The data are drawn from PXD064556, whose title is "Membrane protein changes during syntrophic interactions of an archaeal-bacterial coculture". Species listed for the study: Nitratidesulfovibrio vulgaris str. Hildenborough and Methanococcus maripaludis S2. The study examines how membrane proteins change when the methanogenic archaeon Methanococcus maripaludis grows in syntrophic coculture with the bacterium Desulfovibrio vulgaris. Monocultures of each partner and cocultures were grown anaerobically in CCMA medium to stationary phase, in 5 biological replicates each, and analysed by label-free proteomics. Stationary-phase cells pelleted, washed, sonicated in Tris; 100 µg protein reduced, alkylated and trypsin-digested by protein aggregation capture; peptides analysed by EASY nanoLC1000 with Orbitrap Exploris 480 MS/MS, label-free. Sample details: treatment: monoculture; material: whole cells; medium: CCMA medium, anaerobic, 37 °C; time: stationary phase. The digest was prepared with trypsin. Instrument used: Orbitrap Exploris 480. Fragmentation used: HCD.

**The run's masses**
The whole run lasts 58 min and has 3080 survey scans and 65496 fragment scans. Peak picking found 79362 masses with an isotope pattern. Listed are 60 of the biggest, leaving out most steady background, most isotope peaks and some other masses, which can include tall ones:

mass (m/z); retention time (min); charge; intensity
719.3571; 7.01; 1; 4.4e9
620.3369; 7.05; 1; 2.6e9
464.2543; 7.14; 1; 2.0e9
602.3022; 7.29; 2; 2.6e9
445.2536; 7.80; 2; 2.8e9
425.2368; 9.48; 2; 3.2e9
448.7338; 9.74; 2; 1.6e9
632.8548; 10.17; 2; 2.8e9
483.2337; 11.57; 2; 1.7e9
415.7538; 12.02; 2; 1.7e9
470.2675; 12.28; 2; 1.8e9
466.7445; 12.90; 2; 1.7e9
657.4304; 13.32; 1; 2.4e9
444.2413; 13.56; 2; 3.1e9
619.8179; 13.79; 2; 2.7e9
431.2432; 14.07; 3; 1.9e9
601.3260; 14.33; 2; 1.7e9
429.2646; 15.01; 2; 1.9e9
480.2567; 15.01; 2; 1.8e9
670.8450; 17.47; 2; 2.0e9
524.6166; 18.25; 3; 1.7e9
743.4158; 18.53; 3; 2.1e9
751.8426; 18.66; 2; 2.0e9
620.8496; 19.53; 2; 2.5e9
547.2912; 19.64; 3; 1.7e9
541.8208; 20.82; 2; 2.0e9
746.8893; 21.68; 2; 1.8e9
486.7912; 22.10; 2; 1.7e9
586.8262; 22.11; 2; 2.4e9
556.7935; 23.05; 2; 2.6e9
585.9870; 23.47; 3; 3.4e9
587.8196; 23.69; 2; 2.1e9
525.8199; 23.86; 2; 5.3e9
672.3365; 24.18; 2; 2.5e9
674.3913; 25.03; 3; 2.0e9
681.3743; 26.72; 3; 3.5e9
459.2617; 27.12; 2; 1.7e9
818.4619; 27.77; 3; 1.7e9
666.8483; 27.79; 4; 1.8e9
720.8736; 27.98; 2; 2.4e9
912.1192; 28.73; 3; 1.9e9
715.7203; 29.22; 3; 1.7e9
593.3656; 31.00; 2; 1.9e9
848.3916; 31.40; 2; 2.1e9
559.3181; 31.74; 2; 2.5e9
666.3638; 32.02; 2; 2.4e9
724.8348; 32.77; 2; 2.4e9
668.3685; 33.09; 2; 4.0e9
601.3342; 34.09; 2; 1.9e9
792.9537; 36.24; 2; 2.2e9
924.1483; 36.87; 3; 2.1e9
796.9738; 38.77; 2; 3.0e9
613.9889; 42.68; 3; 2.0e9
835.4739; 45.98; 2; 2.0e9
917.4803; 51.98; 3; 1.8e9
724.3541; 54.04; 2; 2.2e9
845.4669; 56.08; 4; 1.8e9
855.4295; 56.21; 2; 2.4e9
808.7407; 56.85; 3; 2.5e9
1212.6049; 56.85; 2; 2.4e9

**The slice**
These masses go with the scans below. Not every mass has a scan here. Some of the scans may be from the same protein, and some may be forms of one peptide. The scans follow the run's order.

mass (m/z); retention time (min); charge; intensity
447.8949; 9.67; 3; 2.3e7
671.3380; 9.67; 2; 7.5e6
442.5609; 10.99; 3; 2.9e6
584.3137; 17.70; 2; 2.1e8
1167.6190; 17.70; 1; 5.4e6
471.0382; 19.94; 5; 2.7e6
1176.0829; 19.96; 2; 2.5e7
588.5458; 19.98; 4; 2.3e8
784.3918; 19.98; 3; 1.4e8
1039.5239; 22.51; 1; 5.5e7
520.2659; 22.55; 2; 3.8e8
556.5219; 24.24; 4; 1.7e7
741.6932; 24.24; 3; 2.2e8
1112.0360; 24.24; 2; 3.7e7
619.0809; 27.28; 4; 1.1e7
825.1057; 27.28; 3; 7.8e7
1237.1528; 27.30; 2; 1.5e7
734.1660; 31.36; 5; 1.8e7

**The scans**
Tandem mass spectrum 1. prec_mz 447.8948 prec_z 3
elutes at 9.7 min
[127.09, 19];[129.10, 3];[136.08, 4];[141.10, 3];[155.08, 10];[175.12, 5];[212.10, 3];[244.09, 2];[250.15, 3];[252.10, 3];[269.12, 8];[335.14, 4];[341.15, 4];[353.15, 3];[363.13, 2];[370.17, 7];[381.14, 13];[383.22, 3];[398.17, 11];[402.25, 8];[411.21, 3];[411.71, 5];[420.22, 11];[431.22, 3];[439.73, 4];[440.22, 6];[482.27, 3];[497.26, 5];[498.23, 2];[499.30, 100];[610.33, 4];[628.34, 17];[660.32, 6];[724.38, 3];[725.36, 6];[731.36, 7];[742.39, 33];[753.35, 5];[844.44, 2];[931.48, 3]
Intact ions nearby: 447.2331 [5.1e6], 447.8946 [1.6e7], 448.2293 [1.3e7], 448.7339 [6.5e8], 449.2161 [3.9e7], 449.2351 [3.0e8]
Top hit: PANQSLAYNHAR
Est. probability: 90%
Other contenders: none
Annotated peaks: 136.08: Y immonium, 141.10: a2, 175.12: y1, 383.22: y3, 497.26: y4, 498.23: b5, 660.32: y5, 731.36: y6, 844.44: y7, 931.48: y8

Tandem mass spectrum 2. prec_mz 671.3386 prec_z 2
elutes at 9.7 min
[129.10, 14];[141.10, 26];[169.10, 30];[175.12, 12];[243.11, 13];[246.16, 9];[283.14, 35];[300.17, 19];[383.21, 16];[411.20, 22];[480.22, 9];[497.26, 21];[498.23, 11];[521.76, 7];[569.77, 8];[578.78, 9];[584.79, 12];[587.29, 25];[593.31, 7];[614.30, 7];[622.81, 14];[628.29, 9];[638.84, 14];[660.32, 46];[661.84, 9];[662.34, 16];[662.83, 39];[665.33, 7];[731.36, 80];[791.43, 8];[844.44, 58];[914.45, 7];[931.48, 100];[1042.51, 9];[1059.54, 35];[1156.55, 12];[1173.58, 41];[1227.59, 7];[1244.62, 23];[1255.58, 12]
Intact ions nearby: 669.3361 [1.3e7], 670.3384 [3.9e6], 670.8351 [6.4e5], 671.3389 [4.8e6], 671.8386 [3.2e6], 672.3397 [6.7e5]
The same neutral mass as scan 1, at another charge and at about the same time. Recurring here: scan 1's b5, y1, y3, y4, y5, y6, y7 and y8.
Top hit: PANQSLAYNHAR
Est. probability: 99%
Other contenders: none
Annotated peaks: 141.10: a2, 169.10: b2, 175.12: y1, 243.11: internal NQ, 246.16: y2, 283.14: b3, 383.21: y3, 411.20: b4, 480.22: b5-H2O, 497.26: y4, 498.23: b5, 521.76: y9-NH3²⁺, 578.78: y10-NH3²⁺, 587.29: y10²⁺, 593.31: b6-H2O, 614.30: y11-NH3²⁺, 622.81: y11²⁺, 660.32: y5, 662.34: prec-H2O²⁺, 662.83: prec-NH3²⁺, 665.33: b7-NH3, 731.36: y6, 844.44: y7, 914.45: y8-NH3, 931.48: y8, 1042.51: y9-NH3, 1059.54: y9, 1156.55: y10-NH3, 1173.58: y10, 1227.59: y11-NH3, 1244.62: y11

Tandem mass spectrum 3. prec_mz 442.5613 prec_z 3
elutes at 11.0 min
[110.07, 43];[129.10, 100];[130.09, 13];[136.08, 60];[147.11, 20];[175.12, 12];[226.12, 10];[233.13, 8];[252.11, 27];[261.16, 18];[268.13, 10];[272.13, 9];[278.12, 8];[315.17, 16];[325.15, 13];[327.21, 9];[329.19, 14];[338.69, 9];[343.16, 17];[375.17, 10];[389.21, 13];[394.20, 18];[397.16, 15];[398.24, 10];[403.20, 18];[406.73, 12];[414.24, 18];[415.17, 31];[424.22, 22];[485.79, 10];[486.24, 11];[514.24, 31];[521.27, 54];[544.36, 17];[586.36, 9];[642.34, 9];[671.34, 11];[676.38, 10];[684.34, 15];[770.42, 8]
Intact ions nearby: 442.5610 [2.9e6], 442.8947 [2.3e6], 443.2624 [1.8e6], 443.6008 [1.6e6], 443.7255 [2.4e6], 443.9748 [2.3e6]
Top hit: HNYVKYPYNK
Est. probability: 99%
Other contenders: none
Annotated peaks: 110.07: H immonium, 129.10: y1-H2O, 130.09: y1-NH3, 136.08: Y immonium, 147.11: y1, 252.11: b2, 278.12: internal NY, 375.17: internal PYN, 394.20: b6-H2O²⁺, 403.20: b6²⁺, 415.17: b3, 424.22: y3, 486.24: a4, 514.24: b4, 521.27: y4, 642.34: b5, 684.34: y5

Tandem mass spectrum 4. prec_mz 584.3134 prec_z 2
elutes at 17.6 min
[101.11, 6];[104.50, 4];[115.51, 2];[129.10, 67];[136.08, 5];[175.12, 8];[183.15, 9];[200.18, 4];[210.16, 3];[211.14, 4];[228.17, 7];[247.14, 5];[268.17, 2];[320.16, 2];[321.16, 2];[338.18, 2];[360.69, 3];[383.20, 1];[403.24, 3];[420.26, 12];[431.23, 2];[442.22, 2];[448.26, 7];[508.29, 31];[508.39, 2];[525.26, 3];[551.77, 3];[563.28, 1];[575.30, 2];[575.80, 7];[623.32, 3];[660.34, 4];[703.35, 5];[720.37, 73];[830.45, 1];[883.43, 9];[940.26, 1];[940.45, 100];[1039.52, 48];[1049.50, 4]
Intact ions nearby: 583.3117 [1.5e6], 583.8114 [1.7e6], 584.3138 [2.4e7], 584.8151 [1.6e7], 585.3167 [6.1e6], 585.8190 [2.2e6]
Top hit: KVGYPDGLYR
Est. probability: 99%
Other contenders: none
Annotated peaks: 101.11: a1, 136.08: Y immonium, 175.12: y1, 200.18: a2, 210.16: b2-H2O, 211.14: b2-NH3, 228.17: b2, 268.17: b3-NH3, 320.16: internal VGY, 321.16: y2-NH3, 338.18: y2, 360.69: y6²⁺, 383.20: internal PDGL, 420.26: a4, 431.23: b4-NH3, 442.22: y7²⁺, 448.26: b4, 508.29: y4, 575.30: prec-H2O²⁺, 575.80: prec-NH3²⁺, 623.32: y5, 660.34: b6, 703.35: y6-NH3, 720.37: y6, 830.45: b8, 883.43: y7, 940.45: y8, 1039.52: y9

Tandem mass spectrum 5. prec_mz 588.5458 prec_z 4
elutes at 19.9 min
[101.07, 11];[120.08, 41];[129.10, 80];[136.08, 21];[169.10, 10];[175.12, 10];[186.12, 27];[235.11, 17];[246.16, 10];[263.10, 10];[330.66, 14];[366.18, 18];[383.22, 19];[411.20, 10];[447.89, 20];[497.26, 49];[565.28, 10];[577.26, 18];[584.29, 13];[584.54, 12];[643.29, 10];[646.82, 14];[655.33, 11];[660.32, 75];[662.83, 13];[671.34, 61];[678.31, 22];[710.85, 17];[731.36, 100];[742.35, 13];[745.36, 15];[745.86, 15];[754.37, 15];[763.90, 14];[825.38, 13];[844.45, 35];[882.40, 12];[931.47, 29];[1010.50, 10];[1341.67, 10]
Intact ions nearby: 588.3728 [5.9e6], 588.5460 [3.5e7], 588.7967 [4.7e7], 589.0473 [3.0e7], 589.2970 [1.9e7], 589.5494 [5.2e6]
Relative to scan 2, this peptide measures about 1009.49 Da heavier. Recurring here: scan 2's y1, y2, y3, y4, y5, y6, y7 and y8.
Top hit: KDFADTFGKPANQSLAYNHAR
Est. probability: 99%
Other contenders: none
Annotated peaks: 101.07: Q immonium, 120.08: F immonium, 136.08: Y immonium, 169.10: internal PA, 175.12: y1, 186.12: internal GK, 235.11: internal AY, 246.16: y2, 263.10: internal DF, 330.66: y5²⁺, 366.18: y6²⁺, 383.22: y3, 411.20: internal PANQ, 447.89: y12³⁺, 497.26: y4, 577.26: b5, 584.29: prec-NH3⁴⁺, 584.54: prec-NH3⁴⁺+i, 643.29: y5-NH3, 646.82: b12²⁺, 660.32: y5, 662.83: y12-NH3²⁺, 671.34: y12²⁺, 678.31: b6, 710.85: b13²⁺, 731.36: y6, 745.36: b14-H2O²⁺, 745.86: b14-NH3²⁺, 754.37: b14²⁺, 763.90: y14²⁺, 825.38: b7, 844.45: y7, 882.40: b8, 931.47: y8, 1010.50: b9, 1341.67: y12

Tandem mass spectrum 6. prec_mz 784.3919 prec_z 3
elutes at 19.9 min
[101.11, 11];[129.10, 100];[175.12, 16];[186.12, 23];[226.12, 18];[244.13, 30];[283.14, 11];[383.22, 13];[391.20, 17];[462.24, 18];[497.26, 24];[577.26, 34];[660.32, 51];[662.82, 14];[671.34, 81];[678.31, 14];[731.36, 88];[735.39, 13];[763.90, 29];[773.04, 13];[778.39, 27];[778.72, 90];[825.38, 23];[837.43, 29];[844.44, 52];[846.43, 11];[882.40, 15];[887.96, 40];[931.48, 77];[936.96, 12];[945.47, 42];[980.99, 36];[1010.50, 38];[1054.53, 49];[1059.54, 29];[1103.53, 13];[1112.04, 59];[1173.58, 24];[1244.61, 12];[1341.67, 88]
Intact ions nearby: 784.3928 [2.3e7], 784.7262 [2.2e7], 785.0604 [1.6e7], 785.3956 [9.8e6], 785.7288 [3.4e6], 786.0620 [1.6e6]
Same neutral mass as scan 5, at another charge and at about the same time. Recurring here: scan 5's y4, y5, y6, y7, y8, y12, y12²⁺ and y14²⁺.
Top hit: KDFADTFGKPANQSLAYNHAR
Est. probability: 99%
Other contenders: none
Annotated peaks: 101.11: a1, 175.12: y1, 186.12: internal GK, 226.12: b2-H2O, 244.13: b2, 283.14: internal PAN, 383.22: y3, 391.20: b3, 462.24: b4, 497.26: y4, 577.26: b5, 660.32: y5, 662.82: y12-NH3²⁺, 671.34: y12²⁺, 678.31: b6, 731.36: y6, 735.39: y13²⁺, 763.90: y14²⁺, 778.39: prec-H2O³⁺, 778.72: prec-NH3³⁺, 825.38: b7, 837.43: y15²⁺, 844.44: y7, 846.43: b16²⁺, 882.40: b8, 887.96: y16²⁺, 931.48: y8, 936.96: y17-NH3²⁺, 945.47: y17²⁺, 980.99: y18²⁺, 1010.50: b9, 1054.53: y19²⁺, 1059.54: y9, 1103.53: y20-NH3²⁺, 1112.04: y20²⁺, 1173.58: y10, 1244.61: y11, 1341.67: y12

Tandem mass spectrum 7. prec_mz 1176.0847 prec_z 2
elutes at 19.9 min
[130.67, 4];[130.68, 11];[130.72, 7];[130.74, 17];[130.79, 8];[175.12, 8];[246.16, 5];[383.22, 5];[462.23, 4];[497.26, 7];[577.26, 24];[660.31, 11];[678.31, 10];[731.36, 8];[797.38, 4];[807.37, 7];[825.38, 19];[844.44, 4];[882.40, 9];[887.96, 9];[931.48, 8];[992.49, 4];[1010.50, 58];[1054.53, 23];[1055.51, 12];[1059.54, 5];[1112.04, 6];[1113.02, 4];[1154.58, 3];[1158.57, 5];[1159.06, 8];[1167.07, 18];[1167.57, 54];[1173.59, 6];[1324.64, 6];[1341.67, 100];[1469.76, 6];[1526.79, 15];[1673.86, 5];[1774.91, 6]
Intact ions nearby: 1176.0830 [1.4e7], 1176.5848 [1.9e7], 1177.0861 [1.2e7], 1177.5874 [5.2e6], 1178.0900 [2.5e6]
Same neutral mass as scan 5, at another charge and at about the same time. The peaks in common include that scan's y1, y2, y3, y4, y6, y7, y8 and y12.
Top hit: KDFADTFGKPANQSLAYNHAR
Est. probability: 99%
Other contenders: none
Annotated peaks: 175.12: y1, 246.16: y2, 383.22: y3, 462.23: b4, 497.26: y4, 577.26: b5, 678.31: b6, 731.36: y6, 797.38: a7, 807.37: b7-H2O, 825.38: b7, 844.44: y7, 882.40: b8, 887.96: y16²⁺, 931.48: y8, 992.49: b9-H2O, 1010.50: b9, 1054.53: y19²⁺, 1059.54: y9, 1112.04: y20²⁺, 1167.07: prec-H2O²⁺, 1167.57: prec-NH3²⁺, 1173.59: y10, 1324.64: y12-NH3, 1341.67: y12, 1469.76: y13, 1526.79: y14, 1673.86: y15, 1774.91: y16

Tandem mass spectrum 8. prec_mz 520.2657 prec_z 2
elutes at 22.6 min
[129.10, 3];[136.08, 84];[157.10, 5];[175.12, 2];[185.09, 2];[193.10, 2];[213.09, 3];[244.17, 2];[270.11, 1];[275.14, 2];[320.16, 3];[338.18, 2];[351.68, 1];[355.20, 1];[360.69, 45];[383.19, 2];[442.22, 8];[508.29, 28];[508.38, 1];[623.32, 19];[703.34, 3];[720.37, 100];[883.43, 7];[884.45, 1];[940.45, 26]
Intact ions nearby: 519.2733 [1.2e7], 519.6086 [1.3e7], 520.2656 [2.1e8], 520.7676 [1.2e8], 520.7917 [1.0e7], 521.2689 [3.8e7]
Against scan 4, this peptide measures about 128.10 Da lighter. The peaks in common include that scan's y2, y4, y5, y6, y6²⁺, y7, y7²⁺ and y8. Shifted by that mass: scan 4's b4 to 320.16 (b3 here).
Top hit: VGYPDGLYR
Est. probability: 99%
Other contenders: none
Annotated peaks: 129.10: a2, 136.08: Y immonium, 157.10: b2, 175.12: y1, 185.09: internal PD-CO, 213.09: internal PD, 270.11: internal PDG, 320.16: b3, 338.18: y2, 351.68: y6-H2O²⁺, 360.69: y6²⁺, 383.19: internal PDGL, 442.22: y7²⁺, 508.29: y4, 623.32: y5, 703.34: y6-NH3, 720.37: y6, 883.43: y7, 940.45: y8

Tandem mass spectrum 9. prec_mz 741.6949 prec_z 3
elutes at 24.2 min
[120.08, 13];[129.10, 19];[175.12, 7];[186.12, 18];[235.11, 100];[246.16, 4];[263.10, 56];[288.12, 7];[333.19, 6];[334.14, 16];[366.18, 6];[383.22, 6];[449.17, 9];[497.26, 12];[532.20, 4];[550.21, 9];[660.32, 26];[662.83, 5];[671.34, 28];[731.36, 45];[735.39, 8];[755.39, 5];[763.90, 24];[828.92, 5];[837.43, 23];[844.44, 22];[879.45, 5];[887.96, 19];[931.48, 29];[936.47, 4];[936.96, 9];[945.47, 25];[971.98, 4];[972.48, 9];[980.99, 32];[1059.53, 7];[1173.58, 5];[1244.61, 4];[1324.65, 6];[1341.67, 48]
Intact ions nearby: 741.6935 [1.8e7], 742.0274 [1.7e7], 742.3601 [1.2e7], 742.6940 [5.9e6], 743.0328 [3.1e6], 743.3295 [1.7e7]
Relative to scan 6, this peptide measures about 128.09 Da lighter. The peaks in common include that scan's y12, y12²⁺, y13²⁺, y14²⁺, y15²⁺, y16²⁺, y17²⁺ and y18²⁺. Shifted by that mass: scan 6's b3 to 263.10 (b2 here), b4 to 334.14 (b3 here), b5 to 449.17 (b4 here), b6 to 550.21 (b5 here).
Top hit: DFADTFGKPANQSLAYNHAR
Est. probability: 99%
Other contenders: none
Annotated peaks: 120.08: F immonium, 175.12: y1, 186.12: internal GK, 235.11: a2, 246.16: y2, 263.10: b2, 288.12: internal ADT, 333.19: internal FGK, 334.14: b3, 366.18: y6²⁺, 383.22: y3, 449.17: b4, 497.26: y4, 532.20: b5-H2O, 550.21: b5, 660.32: y5, 662.83: y12-NH3²⁺, 671.34: y12²⁺, 731.36: y6, 735.39: y13²⁺, 755.39: y14-NH3²⁺, 763.90: y14²⁺, 828.92: y15-NH3²⁺, 837.43: y15²⁺, 844.44: y7, 879.45: y16-NH3²⁺, 887.96: y16²⁺, 931.48: y8, 936.47: y17-H2O²⁺, 936.96: y17-NH3²⁺, 945.47: y17²⁺, 971.98: y18-H2O²⁺, 972.48: y18-NH3²⁺, 980.99: y18²⁺, 1059.53: y9, 1173.58: y10, 1244.61: y11, 1324.65: y12-NH3, 1341.67: y12

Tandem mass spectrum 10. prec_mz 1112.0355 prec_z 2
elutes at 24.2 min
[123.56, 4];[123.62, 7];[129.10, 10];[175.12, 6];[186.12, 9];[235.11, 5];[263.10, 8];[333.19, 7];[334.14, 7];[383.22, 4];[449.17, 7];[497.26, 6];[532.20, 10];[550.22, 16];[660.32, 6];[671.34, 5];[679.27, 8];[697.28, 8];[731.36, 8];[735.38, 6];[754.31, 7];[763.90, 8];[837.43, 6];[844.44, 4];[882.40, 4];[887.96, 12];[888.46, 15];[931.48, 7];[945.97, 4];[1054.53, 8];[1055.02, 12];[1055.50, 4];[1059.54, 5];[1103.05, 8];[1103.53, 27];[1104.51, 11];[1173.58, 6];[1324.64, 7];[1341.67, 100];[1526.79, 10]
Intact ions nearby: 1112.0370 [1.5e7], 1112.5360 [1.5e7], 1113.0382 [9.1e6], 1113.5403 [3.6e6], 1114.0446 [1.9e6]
Same neutral mass as scan 9, at another charge and at about the same time. Shared peaks include scan 9's y9, y10, y12, y12²⁺, y13²⁺, y14²⁺, y15²⁺ and y16²⁺.
Top hit: DFADTFGKPANQSLAYNHAR
Est. probability: 99%
Other contenders: none
Annotated peaks: 175.12: y1, 186.12: internal GK, 235.11: a2, 263.10: b2, 333.19: internal FGK, 334.14: b3, 383.22: y3, 449.17: b4, 497.26: y4, 532.20: b5-H2O, 550.22: b5, 660.32: y5, 671.34: y12²⁺, 679.27: b6-H2O, 697.28: b6, 731.36: y6, 735.38: y13²⁺, 754.31: b7, 763.90: y14²⁺, 837.43: y15²⁺, 844.44: y7, 882.40: b8, 887.96: y16²⁺, 888.46: y16²⁺+i, 931.48: y8, 1054.53: y19²⁺, 1059.54: y9, 1103.53: prec-NH3²⁺, 1173.58: y10, 1324.64: y12-NH3, 1341.67: y12, 1526.79: y14

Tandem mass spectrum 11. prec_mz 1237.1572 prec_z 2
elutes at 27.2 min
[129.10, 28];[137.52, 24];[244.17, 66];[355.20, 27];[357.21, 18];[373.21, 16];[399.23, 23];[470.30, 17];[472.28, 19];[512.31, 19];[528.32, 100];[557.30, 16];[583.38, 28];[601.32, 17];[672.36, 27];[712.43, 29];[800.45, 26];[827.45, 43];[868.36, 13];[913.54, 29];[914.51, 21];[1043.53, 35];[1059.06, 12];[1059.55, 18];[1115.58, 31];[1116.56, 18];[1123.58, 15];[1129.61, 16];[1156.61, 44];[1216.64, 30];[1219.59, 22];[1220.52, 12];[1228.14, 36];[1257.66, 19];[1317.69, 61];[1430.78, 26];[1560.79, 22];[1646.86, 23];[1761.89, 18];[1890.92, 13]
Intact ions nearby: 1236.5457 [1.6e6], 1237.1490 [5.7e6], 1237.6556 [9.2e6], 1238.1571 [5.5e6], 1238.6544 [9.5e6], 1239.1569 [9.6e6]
Top hit: VKELLEDSEITSTDIKAEVEPK
Est. probability: 99%
Other contenders: none
Annotated peaks: 129.10: y1-H2O, 244.17: y2, 355.20: y3-H2O, 357.21: b3, 373.21: y3, 470.30: b4, 472.28: y4, 583.38: b5, 601.32: y5, 672.36: y6, 712.43: b6, 800.45: y7, 827.45: b7, 913.54: y8, 1043.53: b9, 1059.06: y19²⁺, 1059.55: y19²⁺+i, 1115.58: b20²⁺, 1123.58: y20²⁺, 1129.61: y10, 1156.61: b10, 1216.64: y11, 1228.14: prec-H2O²⁺, 1257.66: b11, 1317.69: y12, 1430.78: y13, 1646.86: y15, 1761.89: y16, 1890.92: y17

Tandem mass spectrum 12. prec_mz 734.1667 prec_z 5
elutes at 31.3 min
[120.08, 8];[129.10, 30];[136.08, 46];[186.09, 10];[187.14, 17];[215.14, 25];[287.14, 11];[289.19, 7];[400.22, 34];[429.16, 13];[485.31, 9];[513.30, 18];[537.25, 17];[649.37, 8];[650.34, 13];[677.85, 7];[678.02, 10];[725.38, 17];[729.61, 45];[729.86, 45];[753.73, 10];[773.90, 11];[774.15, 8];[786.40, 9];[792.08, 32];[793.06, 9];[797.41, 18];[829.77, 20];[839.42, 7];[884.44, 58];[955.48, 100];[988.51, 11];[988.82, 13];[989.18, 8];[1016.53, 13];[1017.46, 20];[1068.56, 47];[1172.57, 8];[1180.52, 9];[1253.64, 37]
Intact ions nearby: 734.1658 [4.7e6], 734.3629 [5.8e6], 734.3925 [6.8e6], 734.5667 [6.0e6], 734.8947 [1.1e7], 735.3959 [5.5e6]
Top hit: (-17.03)-QTTDFKPSEYLDNIGEHVVGHNYVKYPYNKK
Est. probability: 90%
Other contenders: none
Annotated peaks: 120.08: F immonium, 129.10: y1-H2O, 136.08: Y immonium, 429.16: b4, 649.37: y5, 650.34: y10-NH3²⁺, 678.02: y17³⁺, 753.73: y19³⁺, 792.08: y20³⁺, 829.77: y21³⁺, 988.51: y25³⁺, 1016.53: y17²⁺, 1017.46: b9, 1180.52: b10
Likely co-fragmented peptide: LTGQIASFISESSK [z=2] - 215.14: b2, 400.22: b4, 513.30: b5, 537.25: y5, 797.41: y7, 884.44: y8, 955.48: y9, 1068.56: y10, 1253.64: y12

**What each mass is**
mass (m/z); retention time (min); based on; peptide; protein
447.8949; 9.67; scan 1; PANQSLAYNHAR; vhuA
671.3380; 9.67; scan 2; PANQSLAYNHAR; vhuA
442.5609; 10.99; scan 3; HNYVKYPYNK; vhuA
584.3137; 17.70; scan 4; KVGYPDGLYR; vhuA
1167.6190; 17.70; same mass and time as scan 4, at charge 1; KVGYPDGLYR; vhuA
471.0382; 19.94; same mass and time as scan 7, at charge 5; KDFADTFGKPANQSLAYNHAR; vhuA
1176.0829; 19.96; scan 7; KDFADTFGKPANQSLAYNHAR; vhuA
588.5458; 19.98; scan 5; KDFADTFGKPANQSLAYNHAR; vhuA
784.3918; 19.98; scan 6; KDFADTFGKPANQSLAYNHAR; vhuA
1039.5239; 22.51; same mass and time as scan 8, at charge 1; VGYPDGLYR; vhuA
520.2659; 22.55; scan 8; VGYPDGLYR; vhuA
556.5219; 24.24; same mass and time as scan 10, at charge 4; DFADTFGKPANQSLAYNHAR; vhuA
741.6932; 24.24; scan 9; DFADTFGKPANQSLAYNHAR; vhuA
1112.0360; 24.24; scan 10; DFADTFGKPANQSLAYNHAR; vhuA
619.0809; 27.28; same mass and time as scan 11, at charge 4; VKELLEDSEITSTDIKAEVEPK; vhuA
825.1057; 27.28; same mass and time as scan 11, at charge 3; VKELLEDSEITSTDIKAEVEPK; vhuA
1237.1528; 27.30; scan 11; VKELLEDSEITSTDIKAEVEPK; vhuA
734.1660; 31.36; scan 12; (-17.03)-QTTDFKPSEYLDNIGEHVVGHNYVKYPYNKK; vhuA

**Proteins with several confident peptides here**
- Scans 1, 2, 3, 4, 5, 6, 7, 8, 9, 10, 11 and 12: 8 peptides of F420-non-reducing hydrogenase subunit alpha (vhuA, Q6LWL5). These scans cover residues 248-287, 310-330 and 341-362 of its 418 residues.